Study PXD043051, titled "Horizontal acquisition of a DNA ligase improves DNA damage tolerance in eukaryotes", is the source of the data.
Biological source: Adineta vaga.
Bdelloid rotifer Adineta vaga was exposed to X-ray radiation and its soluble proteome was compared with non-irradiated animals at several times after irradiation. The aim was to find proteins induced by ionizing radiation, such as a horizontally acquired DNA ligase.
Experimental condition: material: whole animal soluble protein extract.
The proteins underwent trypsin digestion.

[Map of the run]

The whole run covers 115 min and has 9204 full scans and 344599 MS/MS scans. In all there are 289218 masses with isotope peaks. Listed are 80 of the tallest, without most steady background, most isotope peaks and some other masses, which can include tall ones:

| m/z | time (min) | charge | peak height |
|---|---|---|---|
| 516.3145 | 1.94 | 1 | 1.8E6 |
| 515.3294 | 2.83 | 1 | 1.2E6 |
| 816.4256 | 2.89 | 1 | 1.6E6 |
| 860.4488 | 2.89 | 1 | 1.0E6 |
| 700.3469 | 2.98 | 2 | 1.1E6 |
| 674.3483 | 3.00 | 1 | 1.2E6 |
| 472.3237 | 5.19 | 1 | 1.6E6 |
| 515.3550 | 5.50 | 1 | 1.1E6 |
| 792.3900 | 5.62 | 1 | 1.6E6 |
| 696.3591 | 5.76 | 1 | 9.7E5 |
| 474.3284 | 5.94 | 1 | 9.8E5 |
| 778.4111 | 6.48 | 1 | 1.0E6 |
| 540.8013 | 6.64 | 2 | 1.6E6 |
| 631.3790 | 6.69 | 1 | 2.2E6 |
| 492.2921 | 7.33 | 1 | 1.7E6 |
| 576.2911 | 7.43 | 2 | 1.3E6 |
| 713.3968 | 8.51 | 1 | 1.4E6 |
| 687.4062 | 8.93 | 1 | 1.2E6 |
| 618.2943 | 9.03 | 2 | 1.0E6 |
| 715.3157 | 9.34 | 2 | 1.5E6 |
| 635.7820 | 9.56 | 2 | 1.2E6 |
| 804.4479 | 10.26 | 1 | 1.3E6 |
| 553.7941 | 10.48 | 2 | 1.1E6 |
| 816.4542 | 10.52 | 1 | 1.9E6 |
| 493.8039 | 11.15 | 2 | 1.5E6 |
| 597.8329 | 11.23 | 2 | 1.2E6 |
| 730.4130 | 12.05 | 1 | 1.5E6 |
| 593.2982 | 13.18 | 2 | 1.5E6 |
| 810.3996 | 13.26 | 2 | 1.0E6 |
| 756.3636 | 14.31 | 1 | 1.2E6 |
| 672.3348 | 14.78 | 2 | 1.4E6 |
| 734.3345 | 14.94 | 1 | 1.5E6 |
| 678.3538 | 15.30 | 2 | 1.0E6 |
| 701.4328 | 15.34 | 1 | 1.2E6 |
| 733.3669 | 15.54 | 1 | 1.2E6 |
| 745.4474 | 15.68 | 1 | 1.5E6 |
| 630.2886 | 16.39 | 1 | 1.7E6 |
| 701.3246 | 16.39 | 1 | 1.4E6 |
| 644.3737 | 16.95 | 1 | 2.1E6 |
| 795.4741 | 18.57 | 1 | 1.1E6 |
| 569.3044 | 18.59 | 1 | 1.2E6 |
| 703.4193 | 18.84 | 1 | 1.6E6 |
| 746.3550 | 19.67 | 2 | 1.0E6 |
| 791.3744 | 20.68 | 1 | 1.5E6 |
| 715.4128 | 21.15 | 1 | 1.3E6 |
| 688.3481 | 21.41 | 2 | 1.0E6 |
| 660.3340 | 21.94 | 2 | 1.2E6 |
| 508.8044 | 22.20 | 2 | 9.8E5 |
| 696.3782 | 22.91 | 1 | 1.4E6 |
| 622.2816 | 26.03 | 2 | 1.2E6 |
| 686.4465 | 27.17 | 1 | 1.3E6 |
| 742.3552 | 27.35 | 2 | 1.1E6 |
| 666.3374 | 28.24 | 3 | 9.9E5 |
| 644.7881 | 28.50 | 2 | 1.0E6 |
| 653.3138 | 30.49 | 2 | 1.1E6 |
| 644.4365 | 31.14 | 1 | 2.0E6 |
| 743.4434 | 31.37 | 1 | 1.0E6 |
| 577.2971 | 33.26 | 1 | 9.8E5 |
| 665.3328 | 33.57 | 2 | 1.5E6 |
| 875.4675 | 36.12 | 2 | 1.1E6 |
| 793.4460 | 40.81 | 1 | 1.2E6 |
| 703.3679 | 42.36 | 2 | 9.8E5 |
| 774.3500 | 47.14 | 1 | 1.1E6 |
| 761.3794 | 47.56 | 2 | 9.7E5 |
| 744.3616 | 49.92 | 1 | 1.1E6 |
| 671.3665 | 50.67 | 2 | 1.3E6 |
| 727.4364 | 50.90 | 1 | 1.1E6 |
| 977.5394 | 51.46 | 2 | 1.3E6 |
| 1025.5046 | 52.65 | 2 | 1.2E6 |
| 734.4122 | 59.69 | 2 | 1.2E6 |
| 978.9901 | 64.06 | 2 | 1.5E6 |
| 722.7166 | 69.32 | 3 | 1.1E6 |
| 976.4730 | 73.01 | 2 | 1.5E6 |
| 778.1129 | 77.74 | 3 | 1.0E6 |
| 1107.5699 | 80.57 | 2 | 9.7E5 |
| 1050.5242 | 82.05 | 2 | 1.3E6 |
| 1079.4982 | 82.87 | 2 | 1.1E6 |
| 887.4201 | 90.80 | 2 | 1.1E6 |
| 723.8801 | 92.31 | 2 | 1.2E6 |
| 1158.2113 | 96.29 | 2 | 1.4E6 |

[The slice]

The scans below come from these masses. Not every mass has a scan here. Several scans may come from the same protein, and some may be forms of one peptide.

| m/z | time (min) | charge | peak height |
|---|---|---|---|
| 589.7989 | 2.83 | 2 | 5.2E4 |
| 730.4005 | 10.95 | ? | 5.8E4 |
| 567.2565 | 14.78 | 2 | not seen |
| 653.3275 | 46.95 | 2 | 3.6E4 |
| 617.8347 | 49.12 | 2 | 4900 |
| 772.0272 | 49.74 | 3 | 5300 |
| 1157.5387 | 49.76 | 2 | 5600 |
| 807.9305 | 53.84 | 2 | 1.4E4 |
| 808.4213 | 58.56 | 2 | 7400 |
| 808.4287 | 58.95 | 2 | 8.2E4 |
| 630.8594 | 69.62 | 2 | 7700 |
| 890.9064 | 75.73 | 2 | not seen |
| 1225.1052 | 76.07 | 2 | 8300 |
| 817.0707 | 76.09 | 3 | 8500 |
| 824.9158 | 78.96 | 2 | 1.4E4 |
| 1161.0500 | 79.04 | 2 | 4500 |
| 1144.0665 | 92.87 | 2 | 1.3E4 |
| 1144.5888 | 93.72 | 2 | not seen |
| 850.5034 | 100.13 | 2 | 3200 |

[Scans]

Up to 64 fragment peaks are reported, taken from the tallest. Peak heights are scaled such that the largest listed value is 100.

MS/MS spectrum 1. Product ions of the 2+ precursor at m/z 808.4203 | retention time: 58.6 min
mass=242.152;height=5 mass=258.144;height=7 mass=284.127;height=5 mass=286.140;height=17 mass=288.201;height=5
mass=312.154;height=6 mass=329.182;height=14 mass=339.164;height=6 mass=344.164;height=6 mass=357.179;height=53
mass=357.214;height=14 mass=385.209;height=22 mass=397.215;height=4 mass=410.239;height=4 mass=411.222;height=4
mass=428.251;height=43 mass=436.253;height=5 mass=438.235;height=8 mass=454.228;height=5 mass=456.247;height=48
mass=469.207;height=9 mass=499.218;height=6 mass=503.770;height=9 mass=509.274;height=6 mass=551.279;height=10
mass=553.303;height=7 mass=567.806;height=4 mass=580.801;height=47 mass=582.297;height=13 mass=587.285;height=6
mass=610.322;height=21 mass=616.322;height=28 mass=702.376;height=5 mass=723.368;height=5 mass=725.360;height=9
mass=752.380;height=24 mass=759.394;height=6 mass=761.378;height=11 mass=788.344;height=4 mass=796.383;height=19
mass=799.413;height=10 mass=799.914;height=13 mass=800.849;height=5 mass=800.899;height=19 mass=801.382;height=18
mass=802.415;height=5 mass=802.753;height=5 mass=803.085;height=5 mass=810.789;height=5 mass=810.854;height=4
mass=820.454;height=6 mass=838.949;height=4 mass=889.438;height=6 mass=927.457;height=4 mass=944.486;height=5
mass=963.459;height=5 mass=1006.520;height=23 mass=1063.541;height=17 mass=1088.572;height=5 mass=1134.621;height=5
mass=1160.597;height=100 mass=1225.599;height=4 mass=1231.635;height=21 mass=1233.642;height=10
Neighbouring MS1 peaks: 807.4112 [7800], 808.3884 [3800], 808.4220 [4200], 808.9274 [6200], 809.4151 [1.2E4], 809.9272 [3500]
Proposed peptide: VN(deam)GIAPGPIADTAGFSK, very likely
From: Peroxisomal 2,4-dienoyl-CoA reductase [(3E)-enoyl-CoA-producing] (KXQ929_LOCUS31254, A0A819RMW5, Adineta steineri)
Peak assignments: y4+ = 438.235; y5+ = 509.274; y8+ = 796.383; y10++ = 503.770; y11+ = 1063.541; y12+ = 1160.597; y12++ = 580.801; y13+ = 1231.635; y13++ = 616.322; b4+ = 385.209; b5+ = 456.247; b6+ = 553.303; b7+ = 610.322; b9+ = 820.454; b11+ = 1006.520; a4+ = 357.214; a5+ = 428.251; prec-H2O++ = 799.413; prec-NH3++ = 799.914; int GIA = 242.152; int N(deam)GI = 286.140; int N(deam)GIA = 357.179; int PGPIA = 436.253

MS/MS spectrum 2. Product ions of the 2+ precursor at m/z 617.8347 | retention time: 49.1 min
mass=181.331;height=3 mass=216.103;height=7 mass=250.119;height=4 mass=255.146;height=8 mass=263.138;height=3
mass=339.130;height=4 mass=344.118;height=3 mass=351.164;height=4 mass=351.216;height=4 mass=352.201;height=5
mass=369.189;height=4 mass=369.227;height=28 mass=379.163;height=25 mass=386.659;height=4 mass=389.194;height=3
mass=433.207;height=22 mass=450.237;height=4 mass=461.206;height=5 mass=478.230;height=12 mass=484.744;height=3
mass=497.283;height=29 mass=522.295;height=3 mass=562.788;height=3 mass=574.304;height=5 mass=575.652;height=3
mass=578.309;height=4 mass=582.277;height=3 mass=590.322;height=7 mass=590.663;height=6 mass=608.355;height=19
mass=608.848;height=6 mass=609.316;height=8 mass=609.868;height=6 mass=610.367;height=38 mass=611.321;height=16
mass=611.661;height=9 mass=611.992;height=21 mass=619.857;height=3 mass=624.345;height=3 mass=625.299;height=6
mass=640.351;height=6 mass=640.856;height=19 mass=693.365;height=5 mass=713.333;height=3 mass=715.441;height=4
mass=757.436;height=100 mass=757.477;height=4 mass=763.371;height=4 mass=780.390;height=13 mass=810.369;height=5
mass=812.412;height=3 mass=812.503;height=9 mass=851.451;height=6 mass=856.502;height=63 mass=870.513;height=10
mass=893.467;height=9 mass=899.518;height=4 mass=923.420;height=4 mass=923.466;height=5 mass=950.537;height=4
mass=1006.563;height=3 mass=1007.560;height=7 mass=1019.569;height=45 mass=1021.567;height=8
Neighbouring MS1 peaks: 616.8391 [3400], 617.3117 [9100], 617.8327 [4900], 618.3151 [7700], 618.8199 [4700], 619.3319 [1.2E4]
Proposed peptide: TNYVFIQPPR, near certain
From: Translocon-associated protein subunit alpha (EDS130_LOCUS9533, A0A813ZBZ0, Adineta ricciae)
Peak assignments: y3+ = 369.227; y4+ = 497.283; y5+ = 610.367; y6+ = 757.436; y7+ = 856.502; y8+ = 1019.569; b3+ = 379.163; b4+ = 478.230; b5+ = 625.299; y2-NH3+ = 255.146; y3-H2O+ = 351.216; y3-NH3+ = 352.201; b4-NH3+ = 461.206; a3+ = 351.164; a4+ = 450.237; prec-NH3++ = 609.316; int YV = 263.138

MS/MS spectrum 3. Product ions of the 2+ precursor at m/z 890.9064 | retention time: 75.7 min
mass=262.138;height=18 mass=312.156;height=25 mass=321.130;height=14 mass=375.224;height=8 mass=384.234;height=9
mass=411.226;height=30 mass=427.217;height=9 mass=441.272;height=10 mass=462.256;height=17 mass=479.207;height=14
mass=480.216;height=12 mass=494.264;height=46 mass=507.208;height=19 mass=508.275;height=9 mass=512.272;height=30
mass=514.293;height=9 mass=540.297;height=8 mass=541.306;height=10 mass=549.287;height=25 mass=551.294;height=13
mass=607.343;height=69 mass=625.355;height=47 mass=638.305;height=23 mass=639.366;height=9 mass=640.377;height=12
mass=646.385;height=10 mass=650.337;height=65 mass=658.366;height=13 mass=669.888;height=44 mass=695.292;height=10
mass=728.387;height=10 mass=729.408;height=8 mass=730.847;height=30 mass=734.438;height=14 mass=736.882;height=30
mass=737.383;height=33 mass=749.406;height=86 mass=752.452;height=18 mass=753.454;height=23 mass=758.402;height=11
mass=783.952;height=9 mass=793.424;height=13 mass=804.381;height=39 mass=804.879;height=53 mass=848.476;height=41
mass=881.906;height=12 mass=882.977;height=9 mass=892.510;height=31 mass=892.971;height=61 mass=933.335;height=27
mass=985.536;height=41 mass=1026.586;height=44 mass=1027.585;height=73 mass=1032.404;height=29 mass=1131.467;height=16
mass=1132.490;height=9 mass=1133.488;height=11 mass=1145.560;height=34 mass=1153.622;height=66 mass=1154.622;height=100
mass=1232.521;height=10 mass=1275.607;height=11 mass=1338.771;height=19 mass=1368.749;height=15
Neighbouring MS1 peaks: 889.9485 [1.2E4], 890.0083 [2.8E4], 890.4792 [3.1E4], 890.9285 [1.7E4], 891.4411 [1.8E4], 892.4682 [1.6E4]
Proposed peptide: (ac)-MFWEC(cam)HVVTSSIDK, near certain
From: Uncharacterized protein (EDS130_LOCUS31295, A0A815EKZ3, Adineta ricciae)
Peak assignments: y2+ = 262.138; y3+ = 375.224; y4+ = 462.256; y5+ = 549.287; y6+ = 650.337; y7+ = 749.406; y8+ = 848.476; y9+ = 985.536; y10+ = 1145.560; y12++ = 730.847; y13++ = 804.381; b2+ = 321.130; b3+ = 507.208; b6+ = 933.335; b7+ = 1032.404; b8+ = 1131.467; b9+ = 1232.521; a3+ = 479.207; prec-H2O++ = 881.906; y13++ 13C = 804.879

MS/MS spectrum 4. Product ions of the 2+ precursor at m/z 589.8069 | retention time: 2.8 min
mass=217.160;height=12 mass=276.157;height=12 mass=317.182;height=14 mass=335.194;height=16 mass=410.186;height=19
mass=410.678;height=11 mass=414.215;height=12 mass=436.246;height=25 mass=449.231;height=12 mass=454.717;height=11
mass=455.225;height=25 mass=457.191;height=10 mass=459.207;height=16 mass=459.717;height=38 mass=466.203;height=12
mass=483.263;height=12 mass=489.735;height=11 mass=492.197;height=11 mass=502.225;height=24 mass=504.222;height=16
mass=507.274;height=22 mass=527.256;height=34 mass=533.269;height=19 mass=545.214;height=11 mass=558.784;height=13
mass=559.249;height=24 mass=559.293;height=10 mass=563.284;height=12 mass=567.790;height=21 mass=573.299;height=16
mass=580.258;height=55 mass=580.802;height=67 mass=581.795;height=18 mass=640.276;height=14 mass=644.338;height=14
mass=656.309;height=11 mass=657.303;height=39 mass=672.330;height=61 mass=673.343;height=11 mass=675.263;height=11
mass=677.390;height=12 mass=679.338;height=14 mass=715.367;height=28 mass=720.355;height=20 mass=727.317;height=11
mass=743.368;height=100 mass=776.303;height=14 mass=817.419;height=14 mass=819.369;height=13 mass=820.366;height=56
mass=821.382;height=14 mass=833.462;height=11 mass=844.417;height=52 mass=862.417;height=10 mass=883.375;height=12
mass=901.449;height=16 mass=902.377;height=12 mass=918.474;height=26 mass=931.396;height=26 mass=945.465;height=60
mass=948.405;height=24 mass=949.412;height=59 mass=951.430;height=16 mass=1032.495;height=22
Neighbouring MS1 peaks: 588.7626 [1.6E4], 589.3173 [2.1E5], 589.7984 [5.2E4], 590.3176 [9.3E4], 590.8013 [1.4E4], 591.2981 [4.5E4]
Proposed peptide: SRQ(deam)EGIATTSK, very likely
From: Peroxisomal 2,4-dienoyl-CoA reductase [(3E)-enoyl-CoA-producing] (KXQ929_LOCUS31254, A0A819RMW5, Adineta steineri)
Peak assignments: y3+ = 335.194; y4+ = 436.246; y5+ = 507.274; y7+ = 677.390; b4+ = 502.225; b5+ = 559.249; b6+ = 672.330; b7+ = 743.368; b8+ = 844.417; b9+ = 945.465; b10+ = 1032.495; y3-H2O+ = 317.182; y9-NH3++ = 459.717; a6+ = 644.338; prec-H2O++ = 580.802

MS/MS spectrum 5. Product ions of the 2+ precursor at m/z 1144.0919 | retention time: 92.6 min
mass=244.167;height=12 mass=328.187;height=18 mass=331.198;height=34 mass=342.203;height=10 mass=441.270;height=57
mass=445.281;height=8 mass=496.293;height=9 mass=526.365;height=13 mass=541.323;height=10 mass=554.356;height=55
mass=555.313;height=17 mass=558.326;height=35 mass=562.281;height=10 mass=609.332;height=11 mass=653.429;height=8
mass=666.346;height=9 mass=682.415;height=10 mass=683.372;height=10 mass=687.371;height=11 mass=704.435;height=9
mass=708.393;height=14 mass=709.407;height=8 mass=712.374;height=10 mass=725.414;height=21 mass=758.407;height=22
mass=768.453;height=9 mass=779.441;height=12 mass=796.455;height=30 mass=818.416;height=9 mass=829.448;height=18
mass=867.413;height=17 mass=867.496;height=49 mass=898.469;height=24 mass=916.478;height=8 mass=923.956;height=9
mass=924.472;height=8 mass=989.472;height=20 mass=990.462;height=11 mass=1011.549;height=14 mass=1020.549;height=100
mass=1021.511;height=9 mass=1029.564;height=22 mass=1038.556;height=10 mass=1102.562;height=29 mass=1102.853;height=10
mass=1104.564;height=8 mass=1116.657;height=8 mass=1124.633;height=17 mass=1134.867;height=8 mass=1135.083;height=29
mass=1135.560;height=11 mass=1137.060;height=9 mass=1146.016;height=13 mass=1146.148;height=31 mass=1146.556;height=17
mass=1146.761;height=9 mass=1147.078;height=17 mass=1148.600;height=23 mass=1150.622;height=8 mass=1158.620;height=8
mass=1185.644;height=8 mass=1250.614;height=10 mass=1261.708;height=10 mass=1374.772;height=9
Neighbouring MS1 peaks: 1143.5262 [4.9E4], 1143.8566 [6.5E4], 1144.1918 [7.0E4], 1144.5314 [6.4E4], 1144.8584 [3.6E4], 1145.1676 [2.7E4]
Proposed peptide: LDVLINGAAGNFLC(cam)AAENLSPK, near certain
From: Peroxisomal 2,4-dienoyl-CoA reductase [(3E)-enoyl-CoA-producing] (KXQ929_LOCUS31254, A0A819RMW5, Adineta steineri)
Peak assignments: y2+ = 244.167; y3+ = 331.198; y5+ = 558.326; y6+ = 687.371; y7+ = 758.407; y8+ = 829.448; y9+ = 989.472; y10+ = 1102.562; y17++ = 867.413; y18++ = 923.956; b3+ = 328.187; b4+ = 441.270; b5+ = 554.356; b7+ = 725.414; b8+ = 796.455; b9+ = 867.496; b11+ = 1038.556; b12+ = 1185.644; b7-NH3+ = 708.393; b8-NH3+ = 779.441; b11-H2O+ = 1020.549; b11-NH3+ = 1021.511; a5+ = 526.365; prec-H2O++ = 1135.083; prec-NH3++ = 1135.560

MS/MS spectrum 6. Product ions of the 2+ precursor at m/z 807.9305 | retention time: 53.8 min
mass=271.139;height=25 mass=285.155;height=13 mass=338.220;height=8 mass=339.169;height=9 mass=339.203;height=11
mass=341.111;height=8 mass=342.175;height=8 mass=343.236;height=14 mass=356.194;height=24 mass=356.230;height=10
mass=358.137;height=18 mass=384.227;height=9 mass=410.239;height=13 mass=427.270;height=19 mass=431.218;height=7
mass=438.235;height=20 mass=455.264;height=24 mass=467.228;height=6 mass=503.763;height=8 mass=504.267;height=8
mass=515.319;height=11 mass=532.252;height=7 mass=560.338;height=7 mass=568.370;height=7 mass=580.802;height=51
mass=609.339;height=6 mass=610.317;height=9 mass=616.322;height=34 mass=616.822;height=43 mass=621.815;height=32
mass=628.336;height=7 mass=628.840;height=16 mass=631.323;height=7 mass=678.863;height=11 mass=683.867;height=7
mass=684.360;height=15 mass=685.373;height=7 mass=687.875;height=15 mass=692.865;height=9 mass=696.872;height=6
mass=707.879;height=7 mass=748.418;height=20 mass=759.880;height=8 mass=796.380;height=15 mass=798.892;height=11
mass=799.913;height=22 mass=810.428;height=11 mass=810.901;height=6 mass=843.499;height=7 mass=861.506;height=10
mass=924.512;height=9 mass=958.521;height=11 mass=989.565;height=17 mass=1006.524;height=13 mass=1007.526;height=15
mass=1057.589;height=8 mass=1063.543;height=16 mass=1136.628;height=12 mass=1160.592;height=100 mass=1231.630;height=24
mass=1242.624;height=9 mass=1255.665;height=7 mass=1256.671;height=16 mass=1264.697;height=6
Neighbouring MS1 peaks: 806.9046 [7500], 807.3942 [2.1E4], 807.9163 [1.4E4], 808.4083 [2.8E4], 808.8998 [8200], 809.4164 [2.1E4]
Relative to scan 1, the neutral mass is about 0.98 Da lighter. Recurring here: scan 1's y4+, y8+, y10++, y11+, y12+, y12++, y13+ and y13++. Shifted by that mass: that scan's b4+ to 384.227, b5+ to 455.264, b7+ to 609.339.
Proposed peptide: VNGIAPGPIADTAGFSK, near certain
From: Peroxisomal 2,4-dienoyl-CoA reductase [(3E)-enoyl-CoA-producing] (KXQ929_LOCUS31254, A0A819RMW5, Adineta steineri)
Peak assignments: y4+ = 438.235; y6+ = 610.317; y8+ = 796.380; y10+ = 1006.524; y10++ = 503.763; y11+ = 1063.543; y12+ = 1160.592; y12++ = 580.802; y13+ = 1231.630; y13++ = 616.322; b3+ = 271.139; b4+ = 384.227; b5+ = 455.264; b7+ = 609.339; y15-NH3++ = 692.865; a4+ = 356.230; a5+ = 427.270; int NGI = 285.155; int GIAP = 339.203; int NGIA = 356.194; y10++ 13C = 504.267; y13++ 13C = 616.822; y10+ 13C = 1007.526

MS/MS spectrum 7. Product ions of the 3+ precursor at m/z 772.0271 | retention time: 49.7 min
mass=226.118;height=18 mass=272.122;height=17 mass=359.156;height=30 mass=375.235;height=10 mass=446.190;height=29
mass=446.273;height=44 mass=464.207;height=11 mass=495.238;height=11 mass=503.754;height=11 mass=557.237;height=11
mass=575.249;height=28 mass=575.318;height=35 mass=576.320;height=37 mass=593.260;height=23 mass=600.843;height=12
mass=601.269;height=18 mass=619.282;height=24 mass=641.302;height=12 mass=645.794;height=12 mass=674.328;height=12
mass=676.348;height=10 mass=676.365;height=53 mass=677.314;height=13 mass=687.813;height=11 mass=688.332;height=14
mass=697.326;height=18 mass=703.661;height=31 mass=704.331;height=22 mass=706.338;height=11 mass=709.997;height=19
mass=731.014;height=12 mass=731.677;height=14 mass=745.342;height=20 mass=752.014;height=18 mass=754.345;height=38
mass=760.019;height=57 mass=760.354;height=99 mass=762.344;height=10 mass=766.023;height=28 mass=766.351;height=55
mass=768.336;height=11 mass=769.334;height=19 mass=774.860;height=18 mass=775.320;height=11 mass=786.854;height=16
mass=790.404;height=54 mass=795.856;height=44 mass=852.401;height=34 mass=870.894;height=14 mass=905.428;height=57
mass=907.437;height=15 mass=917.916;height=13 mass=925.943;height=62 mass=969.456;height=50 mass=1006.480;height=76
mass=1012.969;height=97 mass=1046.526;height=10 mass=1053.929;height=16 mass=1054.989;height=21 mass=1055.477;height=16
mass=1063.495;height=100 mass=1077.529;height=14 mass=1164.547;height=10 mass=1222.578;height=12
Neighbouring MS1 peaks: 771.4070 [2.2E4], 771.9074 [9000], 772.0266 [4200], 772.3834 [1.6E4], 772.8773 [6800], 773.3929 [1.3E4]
Proposed peptide: STTSSFLTHMGSATDNTEASLR, near certain
From: Uncharacterized protein (EDS130_LOCUS31295, A0A815EKZ3, Adineta ricciae)
Peak assignments: y3+ = 375.235; y4+ = 446.273; y5+ = 575.318; y6+ = 676.365; y7+ = 790.404; y8+ = 905.428; y9+ = 1006.480; y10+ = 1077.529; y11+ = 1164.547; y14++ = 745.342; y15++ = 795.856; y16++ = 852.401; y17++ = 925.943; y18++ = 969.456; y19++ = 1012.969; y20++ = 1063.495; b5+ = 464.207; b12++ = 619.282; y9-NH3++ = 495.238; y15-H2O++ = 786.854; y20-NH3++ = 1054.989; b3-H2O+ = 272.122; b4-H2O+ = 359.156; b5-H2O+ = 446.190; b6-H2O+ = 593.260; b7-H2O+ = 706.338; b13-H2O++ = 645.794; prec-H2O+++ = 766.023; prec-NH3+++ = 766.351

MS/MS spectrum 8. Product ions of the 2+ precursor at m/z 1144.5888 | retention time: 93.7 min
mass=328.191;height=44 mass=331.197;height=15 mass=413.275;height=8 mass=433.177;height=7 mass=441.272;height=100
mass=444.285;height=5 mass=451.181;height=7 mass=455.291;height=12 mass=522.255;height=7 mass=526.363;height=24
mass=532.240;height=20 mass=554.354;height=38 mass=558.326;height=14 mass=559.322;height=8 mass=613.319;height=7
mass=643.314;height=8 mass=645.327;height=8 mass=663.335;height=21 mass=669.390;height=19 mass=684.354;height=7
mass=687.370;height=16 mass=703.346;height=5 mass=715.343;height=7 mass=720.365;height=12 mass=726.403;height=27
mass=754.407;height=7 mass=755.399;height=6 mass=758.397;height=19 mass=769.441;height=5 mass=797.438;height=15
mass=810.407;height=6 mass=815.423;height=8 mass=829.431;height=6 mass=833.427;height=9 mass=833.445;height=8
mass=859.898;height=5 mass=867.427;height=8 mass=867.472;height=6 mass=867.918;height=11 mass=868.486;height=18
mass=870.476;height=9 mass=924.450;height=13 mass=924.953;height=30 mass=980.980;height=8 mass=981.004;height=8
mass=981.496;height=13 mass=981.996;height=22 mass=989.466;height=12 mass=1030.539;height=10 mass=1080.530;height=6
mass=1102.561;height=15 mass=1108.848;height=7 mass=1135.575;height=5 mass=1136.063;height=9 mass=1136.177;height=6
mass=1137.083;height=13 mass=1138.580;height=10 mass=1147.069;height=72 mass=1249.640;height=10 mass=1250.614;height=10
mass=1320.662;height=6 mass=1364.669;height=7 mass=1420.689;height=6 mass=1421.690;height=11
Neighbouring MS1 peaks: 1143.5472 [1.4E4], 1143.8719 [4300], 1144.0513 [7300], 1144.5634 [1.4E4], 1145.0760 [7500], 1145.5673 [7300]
Relative to scan 5, the neutral mass is about 0.99 Da heavier. The peaks in common include that scan's b5+, y3+, y5+, y6+, y7+, y8+, y9+ and y10+. Shifted by that mass, divided by the ion's charge: that scan's b7+ to 726.403, b8+ to 797.438, b9+ to 868.486, y17++ to 867.918, y18++ to 924.450.
Proposed peptide: LDVLIN(deam)GAAGNFLC(cam)AAENLSPK, near certain
From: Peroxisomal 2,4-dienoyl-CoA reductase [(3E)-enoyl-CoA-producing] (KXQ929_LOCUS31254, A0A819RMW5, Adineta steineri)
Peak assignments: y3+ = 331.197; y4+ = 444.285; y5+ = 558.326; y6+ = 687.370; y7+ = 758.397; y8+ = 829.431; y9+ = 989.466; y10+ = 1102.561; y11+ = 1249.640; y13+ = 1420.689; y16++ = 810.407; y17++ = 867.918; y18++ = 924.450; y19++ = 981.004; y20++ = 1030.539; b3+ = 328.191; b4+ = 441.272; b5+ = 554.354; b6+ = 669.390; b7+ = 726.403; b8+ = 797.438; b9+ = 868.486; a4+ = 413.275; a5+ = 526.363; prec-H2O++ = 1135.575; prec-NH3++ = 1136.063

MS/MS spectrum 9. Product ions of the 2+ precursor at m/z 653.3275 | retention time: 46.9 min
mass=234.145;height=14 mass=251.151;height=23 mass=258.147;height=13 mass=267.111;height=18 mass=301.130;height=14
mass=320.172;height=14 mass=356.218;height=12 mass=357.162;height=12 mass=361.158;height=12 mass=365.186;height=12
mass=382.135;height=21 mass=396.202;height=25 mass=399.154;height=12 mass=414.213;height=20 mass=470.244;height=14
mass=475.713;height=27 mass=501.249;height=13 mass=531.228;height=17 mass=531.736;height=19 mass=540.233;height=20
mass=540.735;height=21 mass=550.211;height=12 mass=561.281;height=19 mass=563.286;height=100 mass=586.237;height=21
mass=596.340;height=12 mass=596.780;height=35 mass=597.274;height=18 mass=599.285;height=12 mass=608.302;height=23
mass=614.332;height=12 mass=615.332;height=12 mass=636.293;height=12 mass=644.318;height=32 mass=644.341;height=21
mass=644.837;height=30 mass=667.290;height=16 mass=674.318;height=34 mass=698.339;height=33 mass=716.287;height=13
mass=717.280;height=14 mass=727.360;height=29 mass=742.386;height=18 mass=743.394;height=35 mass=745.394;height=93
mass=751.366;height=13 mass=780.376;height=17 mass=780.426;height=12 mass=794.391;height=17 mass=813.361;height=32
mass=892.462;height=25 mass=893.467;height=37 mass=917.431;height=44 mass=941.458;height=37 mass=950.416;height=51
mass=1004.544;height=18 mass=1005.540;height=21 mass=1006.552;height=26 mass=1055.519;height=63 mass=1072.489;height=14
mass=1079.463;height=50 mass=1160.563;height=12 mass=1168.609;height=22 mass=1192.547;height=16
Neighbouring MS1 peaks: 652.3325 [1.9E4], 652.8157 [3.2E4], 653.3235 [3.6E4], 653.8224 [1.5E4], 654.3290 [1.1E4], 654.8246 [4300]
Proposed peptide: LIEHDWFMSK, very likely
From: Anoctamin (JYZ213_LOCUS33382, A0A815F9Y9, Adineta steineri)
Peak assignments: y2+ = 234.145; y3+ = 365.186; y5+ = 698.339; y6+ = 813.361; y7+ = 950.416; y7++ = 475.713; y8+ = 1079.463; y8++ = 540.233; y9+ = 1192.547; y9++ = 596.780; b3+ = 356.218; b5+ = 608.302; b6+ = 794.391; b7+ = 941.458; b8+ = 1072.489; y8-H2O++ = 531.228; prec-H2O++ = 644.318; int EHD = 382.135; int HDWF = 586.237; y8++ 13C = 540.735
Looks chimeric with: HYSLIQPFDGK (2+), giving b2+ = 301.130; b4+ = 501.249; y5+ = 563.286; b5+ = 614.332; b6+ = 742.386; y9+ = 1004.544

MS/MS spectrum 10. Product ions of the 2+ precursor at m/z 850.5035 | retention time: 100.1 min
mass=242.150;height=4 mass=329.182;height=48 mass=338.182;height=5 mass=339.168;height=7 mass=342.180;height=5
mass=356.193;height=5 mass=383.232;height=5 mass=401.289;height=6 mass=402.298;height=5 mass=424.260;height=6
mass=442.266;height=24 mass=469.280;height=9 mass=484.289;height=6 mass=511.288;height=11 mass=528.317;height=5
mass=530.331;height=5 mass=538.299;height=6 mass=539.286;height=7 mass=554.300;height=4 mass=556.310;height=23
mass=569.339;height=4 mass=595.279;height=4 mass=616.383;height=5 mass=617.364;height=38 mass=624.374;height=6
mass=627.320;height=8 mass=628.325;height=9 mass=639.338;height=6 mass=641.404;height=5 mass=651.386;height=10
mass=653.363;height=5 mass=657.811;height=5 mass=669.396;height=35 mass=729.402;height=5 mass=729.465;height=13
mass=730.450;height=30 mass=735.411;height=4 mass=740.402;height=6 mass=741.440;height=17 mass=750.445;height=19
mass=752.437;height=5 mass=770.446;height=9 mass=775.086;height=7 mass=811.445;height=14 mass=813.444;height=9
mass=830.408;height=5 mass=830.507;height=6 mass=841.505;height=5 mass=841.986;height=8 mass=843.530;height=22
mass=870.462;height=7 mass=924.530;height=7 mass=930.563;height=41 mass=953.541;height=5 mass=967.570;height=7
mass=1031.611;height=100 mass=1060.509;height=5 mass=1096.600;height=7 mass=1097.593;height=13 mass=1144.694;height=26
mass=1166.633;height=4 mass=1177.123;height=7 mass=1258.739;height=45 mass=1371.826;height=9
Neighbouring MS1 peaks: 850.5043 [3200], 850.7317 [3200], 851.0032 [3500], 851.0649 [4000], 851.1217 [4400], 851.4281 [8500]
Proposed peptide: SIQINITSLLSELLR, near certain
From: Uncharacterized protein (EDS130_LOCUS31295, A0A815EKZ3, Adineta ricciae)
Peak assignments: y3+ = 401.289; y4+ = 530.331; y5+ = 617.364; y6+ = 730.450; y7+ = 843.530; y8+ = 930.563; y9+ = 1031.611; y10+ = 1144.694; y11+ = 1258.739; y12+ = 1371.826; y13++ = 750.445; b3+ = 329.182; b4+ = 442.266; b5+ = 556.310; b6+ = 669.396; b7+ = 770.446; y13-H2O++ = 741.440; b4-H2O+ = 424.260; b5-H2O+ = 538.299; b5-NH3+ = 539.286; b6-H2O+ = 651.386; b7-H2O+ = 752.437; b9-NH3+ = 953.541; a5+ = 528.317; prec-H2O++ = 841.505; prec-NH3++ = 841.986; int IQ = 242.150; int QIN = 356.193; int IQIN = 469.280

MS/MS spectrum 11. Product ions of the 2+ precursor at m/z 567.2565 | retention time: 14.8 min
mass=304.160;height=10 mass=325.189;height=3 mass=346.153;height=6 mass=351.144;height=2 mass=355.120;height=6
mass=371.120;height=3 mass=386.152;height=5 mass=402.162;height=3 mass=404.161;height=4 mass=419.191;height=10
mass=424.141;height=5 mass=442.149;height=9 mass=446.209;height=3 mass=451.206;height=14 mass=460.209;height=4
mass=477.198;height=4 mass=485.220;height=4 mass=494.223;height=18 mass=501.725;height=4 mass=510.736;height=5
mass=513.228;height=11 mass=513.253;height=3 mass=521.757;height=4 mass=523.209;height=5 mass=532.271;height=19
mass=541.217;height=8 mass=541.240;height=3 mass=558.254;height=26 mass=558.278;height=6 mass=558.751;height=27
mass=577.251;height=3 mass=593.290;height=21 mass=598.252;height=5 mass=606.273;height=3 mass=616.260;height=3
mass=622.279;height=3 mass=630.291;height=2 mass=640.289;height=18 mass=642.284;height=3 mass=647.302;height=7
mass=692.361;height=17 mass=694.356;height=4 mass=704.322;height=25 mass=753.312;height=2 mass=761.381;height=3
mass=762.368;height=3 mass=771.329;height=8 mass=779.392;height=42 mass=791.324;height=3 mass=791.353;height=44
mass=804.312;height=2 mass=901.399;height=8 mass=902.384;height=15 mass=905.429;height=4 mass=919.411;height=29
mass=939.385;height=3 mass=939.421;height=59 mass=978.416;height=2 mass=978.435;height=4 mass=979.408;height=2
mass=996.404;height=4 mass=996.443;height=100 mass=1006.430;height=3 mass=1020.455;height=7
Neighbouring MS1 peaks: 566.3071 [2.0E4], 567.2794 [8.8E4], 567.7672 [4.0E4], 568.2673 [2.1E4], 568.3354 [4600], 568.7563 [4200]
Proposed peptide: HGC(cam)SVVMMGR, near certain
From: Peroxisomal 2,4-dienoyl-CoA reductase [(3E)-enoyl-CoA-producing] (KXQ929_LOCUS31254, A0A819RMW5, Adineta steineri)
Peak assignments: y4+ = 494.223; y5+ = 593.290; y6+ = 692.361; y7+ = 779.392; y8+ = 939.421; y9+ = 996.443; b3+ = 355.120; b4+ = 442.149; b5+ = 541.217; b6+ = 640.289; b7+ = 771.329; y3-NH3+ = 346.153; y4-NH3+ = 477.198; y7-H2O+ = 761.381; y7-NH3+ = 762.368; y9-H2O+ = 978.435; y9-NH3+ = 979.408; b4-H2O+ = 424.141; b5-H2O+ = 523.209; b6-H2O+ = 622.279; b7-H2O+ = 753.312; a5+ = 513.228; prec-H2O++ = 558.254; int GC(cam)SV = 404.161; int C(cam)SVV = 446.209; prec-H2O++ 13C = 558.751

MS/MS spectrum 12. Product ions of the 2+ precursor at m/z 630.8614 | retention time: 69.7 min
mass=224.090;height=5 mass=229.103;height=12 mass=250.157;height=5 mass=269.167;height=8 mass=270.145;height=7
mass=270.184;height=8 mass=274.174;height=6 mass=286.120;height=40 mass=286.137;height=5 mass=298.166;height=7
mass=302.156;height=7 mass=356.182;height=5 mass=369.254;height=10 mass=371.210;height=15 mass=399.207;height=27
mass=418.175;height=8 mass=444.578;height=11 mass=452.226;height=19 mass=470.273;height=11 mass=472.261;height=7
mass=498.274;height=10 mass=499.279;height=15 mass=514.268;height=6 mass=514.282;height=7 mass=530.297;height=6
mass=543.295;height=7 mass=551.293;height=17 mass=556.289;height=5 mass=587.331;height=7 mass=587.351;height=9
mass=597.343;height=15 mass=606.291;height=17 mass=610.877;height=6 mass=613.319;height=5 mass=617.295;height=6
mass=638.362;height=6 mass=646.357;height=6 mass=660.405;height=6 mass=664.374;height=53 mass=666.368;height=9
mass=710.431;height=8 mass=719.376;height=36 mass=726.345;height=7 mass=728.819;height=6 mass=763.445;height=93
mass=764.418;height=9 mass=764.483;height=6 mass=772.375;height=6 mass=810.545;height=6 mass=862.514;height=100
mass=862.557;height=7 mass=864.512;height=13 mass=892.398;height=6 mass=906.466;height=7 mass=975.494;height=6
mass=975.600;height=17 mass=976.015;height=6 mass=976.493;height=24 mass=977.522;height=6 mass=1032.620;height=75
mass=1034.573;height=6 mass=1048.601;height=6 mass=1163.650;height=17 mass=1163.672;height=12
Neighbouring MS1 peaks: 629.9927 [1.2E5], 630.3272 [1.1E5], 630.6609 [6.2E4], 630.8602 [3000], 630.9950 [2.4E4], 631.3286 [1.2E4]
Proposed peptide: PMGLVVLVNYR, near certain
From: Translocon-associated protein subunit alpha (EDS130_LOCUS9533, A0A813ZBZ0, Adineta ricciae)
Peak assignments: y3+ = 452.226; y4+ = 551.293; y5+ = 664.374; y6+ = 763.445; y7+ = 862.514; y8+ = 975.600; y9+ = 1032.620; y10+ = 1163.650; b2+ = 229.103; b3+ = 286.120; b4+ = 399.207; b5+ = 498.274; b6+ = 597.343; b7+ = 710.431; a4+ = 371.210; int MGL = 302.156

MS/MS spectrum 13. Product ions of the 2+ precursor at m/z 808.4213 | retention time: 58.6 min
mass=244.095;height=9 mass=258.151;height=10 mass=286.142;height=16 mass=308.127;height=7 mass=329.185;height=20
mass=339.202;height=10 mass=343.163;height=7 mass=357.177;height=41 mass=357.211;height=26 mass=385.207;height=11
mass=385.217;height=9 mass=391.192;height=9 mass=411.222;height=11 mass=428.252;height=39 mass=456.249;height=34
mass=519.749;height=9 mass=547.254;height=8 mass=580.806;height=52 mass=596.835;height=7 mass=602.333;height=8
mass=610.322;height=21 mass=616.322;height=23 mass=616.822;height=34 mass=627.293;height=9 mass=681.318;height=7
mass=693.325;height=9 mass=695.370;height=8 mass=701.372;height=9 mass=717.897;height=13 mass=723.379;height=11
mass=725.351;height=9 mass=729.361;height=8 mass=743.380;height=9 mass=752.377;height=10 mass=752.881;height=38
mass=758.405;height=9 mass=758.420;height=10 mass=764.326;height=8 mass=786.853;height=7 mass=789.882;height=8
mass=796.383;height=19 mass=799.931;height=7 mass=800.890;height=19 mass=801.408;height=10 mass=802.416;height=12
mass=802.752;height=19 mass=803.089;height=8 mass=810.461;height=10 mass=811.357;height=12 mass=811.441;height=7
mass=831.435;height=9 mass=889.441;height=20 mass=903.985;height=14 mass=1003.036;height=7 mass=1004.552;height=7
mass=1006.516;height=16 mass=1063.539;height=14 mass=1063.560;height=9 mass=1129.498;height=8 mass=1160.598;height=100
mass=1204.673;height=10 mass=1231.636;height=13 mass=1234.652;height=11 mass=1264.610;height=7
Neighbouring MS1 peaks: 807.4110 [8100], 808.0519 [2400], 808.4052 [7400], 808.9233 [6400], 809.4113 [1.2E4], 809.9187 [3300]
Same precursor as scan 1 and at about the same time. Shared peaks include scan 1's b7+, b11+, y8+, y11+, y12+, y12++, y13+ and y13++.
Proposed peptide: VN(deam)GIAPGPIADTAGFSK, very likely
From: Peroxisomal 2,4-dienoyl-CoA reductase [(3E)-enoyl-CoA-producing] (KXQ929_LOCUS31254, A0A819RMW5, Adineta steineri)
Peak assignments: y7+ = 725.351; y8+ = 796.383; y11+ = 1063.539; y12+ = 1160.598; y12++ = 580.806; y13+ = 1231.636; y13++ = 616.322; y15++ = 701.372; b4+ = 385.207; b5+ = 456.249; b7+ = 610.322; b11+ = 1006.516; a5+ = 428.252; int N(deam)GI = 286.142; int GIAP = 339.202; int N(deam)GIA = 357.177; y13++ 13C = 616.822

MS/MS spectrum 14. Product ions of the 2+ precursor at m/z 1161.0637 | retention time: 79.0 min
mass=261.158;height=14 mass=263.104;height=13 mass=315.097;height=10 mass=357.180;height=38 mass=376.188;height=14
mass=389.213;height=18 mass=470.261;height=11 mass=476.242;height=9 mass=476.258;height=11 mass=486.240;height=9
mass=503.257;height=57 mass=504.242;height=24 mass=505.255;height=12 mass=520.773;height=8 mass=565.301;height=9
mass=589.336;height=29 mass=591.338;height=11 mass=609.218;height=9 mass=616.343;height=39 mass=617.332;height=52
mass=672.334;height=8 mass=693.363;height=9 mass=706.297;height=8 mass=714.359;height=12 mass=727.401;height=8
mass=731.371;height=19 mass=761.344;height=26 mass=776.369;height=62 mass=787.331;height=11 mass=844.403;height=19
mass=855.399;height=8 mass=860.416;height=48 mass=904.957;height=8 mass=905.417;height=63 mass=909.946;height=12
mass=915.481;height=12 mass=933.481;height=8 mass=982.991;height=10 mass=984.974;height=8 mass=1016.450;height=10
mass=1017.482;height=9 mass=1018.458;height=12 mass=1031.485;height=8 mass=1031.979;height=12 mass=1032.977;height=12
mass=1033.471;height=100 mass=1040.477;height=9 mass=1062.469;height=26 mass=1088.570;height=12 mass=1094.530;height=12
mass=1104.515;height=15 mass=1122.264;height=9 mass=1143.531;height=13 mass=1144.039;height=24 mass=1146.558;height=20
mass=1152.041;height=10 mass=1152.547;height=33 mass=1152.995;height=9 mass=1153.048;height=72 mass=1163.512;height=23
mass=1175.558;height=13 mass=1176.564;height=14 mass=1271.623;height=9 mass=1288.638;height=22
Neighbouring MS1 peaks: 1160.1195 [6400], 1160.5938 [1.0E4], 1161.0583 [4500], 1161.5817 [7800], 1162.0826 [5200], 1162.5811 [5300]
Proposed peptide: LQNFLDESDLIQEC(cam)LNQNK, near certain
From: Uncharacterized protein (EDS130_LOCUS31295, A0A815EKZ3, Adineta ricciae)
Peak assignments: y2+ = 261.158; y3+ = 389.213; y6+ = 776.369; y7+ = 905.417; y8+ = 1033.471; y9+ = 1146.558; y17++ = 1040.477; y18++ = 1104.515; b4+ = 503.257; b5+ = 616.343; b6+ = 731.371; b7+ = 860.416; b9+ = 1062.469; b10+ = 1175.558; b11+ = 1288.638; y8-NH3+ = 1016.450; y17-H2O++ = 1031.485; y17-NH3++ = 1031.979; b4-NH3+ = 486.240; b11-NH3+ = 1271.623; prec-H2O++ = 1152.041; prec-NH3++ = 1152.547; int FLD = 376.188; int DLIQ = 470.261; prec-NH3++ 13C = 1153.048; b10+ 13C = 1176.564

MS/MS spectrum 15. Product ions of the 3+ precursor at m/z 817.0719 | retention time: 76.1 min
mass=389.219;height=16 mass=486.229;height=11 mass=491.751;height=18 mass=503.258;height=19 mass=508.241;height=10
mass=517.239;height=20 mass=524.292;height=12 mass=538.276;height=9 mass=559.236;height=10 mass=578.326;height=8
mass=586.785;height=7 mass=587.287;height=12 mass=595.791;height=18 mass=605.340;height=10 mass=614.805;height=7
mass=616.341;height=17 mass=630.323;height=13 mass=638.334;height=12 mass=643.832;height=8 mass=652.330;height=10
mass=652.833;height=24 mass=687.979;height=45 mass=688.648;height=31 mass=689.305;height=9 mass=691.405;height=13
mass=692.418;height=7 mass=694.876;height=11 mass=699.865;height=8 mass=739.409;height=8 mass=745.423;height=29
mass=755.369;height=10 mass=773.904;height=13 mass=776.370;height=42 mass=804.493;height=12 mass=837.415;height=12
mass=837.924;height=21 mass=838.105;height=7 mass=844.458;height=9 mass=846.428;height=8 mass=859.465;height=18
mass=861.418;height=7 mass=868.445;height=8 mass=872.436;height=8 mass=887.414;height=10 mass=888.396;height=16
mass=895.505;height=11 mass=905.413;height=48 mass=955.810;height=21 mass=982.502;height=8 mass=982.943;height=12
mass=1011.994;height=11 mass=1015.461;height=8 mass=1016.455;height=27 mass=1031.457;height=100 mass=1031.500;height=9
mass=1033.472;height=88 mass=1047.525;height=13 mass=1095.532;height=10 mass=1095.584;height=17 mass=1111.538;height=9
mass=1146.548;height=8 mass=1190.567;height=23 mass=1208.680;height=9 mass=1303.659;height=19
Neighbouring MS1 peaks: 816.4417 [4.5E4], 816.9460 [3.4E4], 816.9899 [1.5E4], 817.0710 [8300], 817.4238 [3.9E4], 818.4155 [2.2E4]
Relative to scan 14, this peptide measures about 128.08 Da heavier. Shared peaks include scan 14's y3+, y6+, y7+, y8+ and y9+. Shifted by that mass: scan 14's b6+ to 859.465 (b7+ here), b9+ to 1190.567 (b10+ here), b10+ to 1303.659 (b11+ here).
Proposed peptide: KLQNFLDESDLIQEC(cam)LNQNK, near certain
From: Uncharacterized protein (EDS130_LOCUS31295, A0A815EKZ3, Adineta ricciae)
Peak assignments: y3+ = 389.219; y4+ = 503.258; y5+ = 616.341; y6+ = 776.370; y7+ = 905.413; y8+ = 1033.472; y8++ = 517.239; y9+ = 1146.548; y10++ = 630.323; b7+ = 859.465; b9++ = 538.276; b10+ = 1190.567; b10++ = 595.791; b11+ = 1303.659; b11++ = 652.330; b14++ = 837.415; y4-NH3+ = 486.229; y7-NH3+ = 888.396; y8-H2O+ = 1015.461; y8-NH3+ = 1016.455; b10-H2O++ = 586.785; b12-H2O++ = 699.865

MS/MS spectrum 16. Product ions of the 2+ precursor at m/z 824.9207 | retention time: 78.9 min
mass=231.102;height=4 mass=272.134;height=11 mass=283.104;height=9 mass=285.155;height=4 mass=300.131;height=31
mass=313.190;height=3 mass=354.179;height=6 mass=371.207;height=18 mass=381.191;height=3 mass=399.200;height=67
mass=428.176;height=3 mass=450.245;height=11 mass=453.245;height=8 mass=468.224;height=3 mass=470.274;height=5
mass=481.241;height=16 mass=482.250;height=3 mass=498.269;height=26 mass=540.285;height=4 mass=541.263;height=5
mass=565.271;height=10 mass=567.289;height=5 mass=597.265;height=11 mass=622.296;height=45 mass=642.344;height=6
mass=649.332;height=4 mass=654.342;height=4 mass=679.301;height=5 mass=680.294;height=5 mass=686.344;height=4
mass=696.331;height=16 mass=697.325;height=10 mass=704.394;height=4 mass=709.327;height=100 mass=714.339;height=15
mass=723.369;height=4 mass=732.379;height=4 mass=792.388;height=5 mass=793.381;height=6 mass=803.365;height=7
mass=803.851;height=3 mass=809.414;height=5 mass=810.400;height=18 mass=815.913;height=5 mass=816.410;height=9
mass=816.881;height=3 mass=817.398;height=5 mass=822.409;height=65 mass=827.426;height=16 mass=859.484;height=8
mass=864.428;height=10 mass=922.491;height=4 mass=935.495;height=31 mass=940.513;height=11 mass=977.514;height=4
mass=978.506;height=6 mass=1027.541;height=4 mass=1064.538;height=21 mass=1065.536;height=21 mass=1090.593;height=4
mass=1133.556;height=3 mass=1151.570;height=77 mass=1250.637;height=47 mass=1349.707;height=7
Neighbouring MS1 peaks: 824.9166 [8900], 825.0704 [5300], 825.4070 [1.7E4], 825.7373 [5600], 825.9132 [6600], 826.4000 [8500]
Proposed peptide: NANVVSELLSGDFQR, near certain
From: a variant or close relative of Uncharacterized protein (EDS130_LOCUS31295, A0A815EKZ3, Adineta ricciae)
Peak assignments: y3+ = 450.245; y4+ = 565.271; y5+ = 622.296; y6+ = 709.327; y7+ = 822.409; y8+ = 935.495; y9+ = 1064.538; y10+ = 1151.570; y11+ = 1250.637; y12+ = 1349.707; y13++ = 732.379; b3+ = 300.131; b4+ = 399.200; b5+ = 498.269; b7+ = 714.339; b8+ = 827.426; b9+ = 940.513; b10+ = 1027.541; y10-H2O+ = 1133.556; y13-H2O++ = 723.369; b3-NH3+ = 283.104; b4-H2O+ = 381.191; b5-NH3+ = 481.241; b6-H2O+ = 567.289; b7-H2O+ = 696.331; b8-H2O+ = 809.414; b8-NH3+ = 810.400; a3+ = 272.134; a5+ = 470.274; a7+ = 686.344; prec-H2O++ = 815.913; prec-NH3++ = 816.410; int ANV = 285.155; int NVV = 313.190; y9+ 13C = 1065.536

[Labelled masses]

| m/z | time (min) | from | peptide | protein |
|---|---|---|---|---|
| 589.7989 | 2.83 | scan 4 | SRQ(deam)EGIATTSK | Peroxisomal 2,4-dienoyl-CoA reductase [(3E)-enoyl-CoA-producing] (A0A819RMW5) |
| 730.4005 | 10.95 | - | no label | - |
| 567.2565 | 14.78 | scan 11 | HGC(cam)SVVMMGR | Peroxisomal 2,4-dienoyl-CoA reductase [(3E)-enoyl-CoA-producing] (A0A819RMW5) |
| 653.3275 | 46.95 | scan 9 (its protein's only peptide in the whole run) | LIEHDWFMSK | Anoctamin (A0A815F9Y9) (rests on one peptide) |
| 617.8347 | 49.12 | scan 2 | TNYVFIQPPR | Translocon-associated protein subunit alpha (A0A813ZBZ0) |
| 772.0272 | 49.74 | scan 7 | STTSSFLTHMGSATDNTEASLR | Uncharacterized protein (A0A815EKZ3) |
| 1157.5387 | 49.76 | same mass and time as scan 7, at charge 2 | STTSSFLTHMGSATDNTEASLR | Uncharacterized protein (A0A815EKZ3) |
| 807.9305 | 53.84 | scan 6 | VNGIAPGPIADTAGFSK | Peroxisomal 2,4-dienoyl-CoA reductase [(3E)-enoyl-CoA-producing] (A0A819RMW5) |
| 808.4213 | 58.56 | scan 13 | VN(deam)GIAPGPIADTAGFSK | Peroxisomal 2,4-dienoyl-CoA reductase [(3E)-enoyl-CoA-producing] (A0A819RMW5) |
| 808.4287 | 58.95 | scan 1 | VN(deam)GIAPGPIADTAGFSK | Peroxisomal 2,4-dienoyl-CoA reductase [(3E)-enoyl-CoA-producing] (A0A819RMW5) |
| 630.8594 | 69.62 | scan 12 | PMGLVVLVNYR | Translocon-associated protein subunit alpha (A0A813ZBZ0) |
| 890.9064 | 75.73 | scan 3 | (ac)-MFWEC(cam)HVVTSSIDK | Uncharacterized protein (A0A815EKZ3) |
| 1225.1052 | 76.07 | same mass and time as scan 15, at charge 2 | KLQNFLDESDLIQEC(cam)LNQNK | Uncharacterized protein (A0A815EKZ3) |
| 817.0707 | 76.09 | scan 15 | KLQNFLDESDLIQEC(cam)LNQNK | Uncharacterized protein (A0A815EKZ3) |
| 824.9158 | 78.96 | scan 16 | NANVVSELLSGDFQR | a variant or close relative of Uncharacterized protein (A0A815EKZ3) |
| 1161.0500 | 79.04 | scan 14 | LQNFLDESDLIQEC(cam)LNQNK | Uncharacterized protein (A0A815EKZ3) |
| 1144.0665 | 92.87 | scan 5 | LDVLINGAAGNFLC(cam)AAENLSPK | Peroxisomal 2,4-dienoyl-CoA reductase [(3E)-enoyl-CoA-producing] (A0A819RMW5) |
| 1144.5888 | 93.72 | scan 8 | LDVLIN(deam)GAAGNFLC(cam)AAENLSPK | Peroxisomal 2,4-dienoyl-CoA reductase [(3E)-enoyl-CoA-producing] (A0A819RMW5) |
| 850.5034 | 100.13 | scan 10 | SIQINITSLLSELLR | Uncharacterized protein (A0A815EKZ3) |

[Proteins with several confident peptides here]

- Scans 1, 4, 5, 6, 8, 11 and 13: 4 peptides of Peroxisomal 2,4-dienoyl-CoA reductase [(3E)-enoyl-CoA-producing] (KXQ929_LOCUS31254, A0A819RMW5, Adineta steineri). These scans cover residues 55-64, 110-131, 206-222 and 302-312 of its 313 residues.
- Scans 2 and 12: 2 peptides of Translocon-associated protein subunit alpha (EDS130_LOCUS9533, A0A813ZBZ0, Adineta ricciae). These scans cover residues 73-82 and 159-169 of its 290 residues.
- Scans 3, 7, 10, 14, 15 and 16: 6 peptides of Uncharacterized protein (EDS130_LOCUS31295, A0A815EKZ3, Adineta ricciae) or of its close relatives.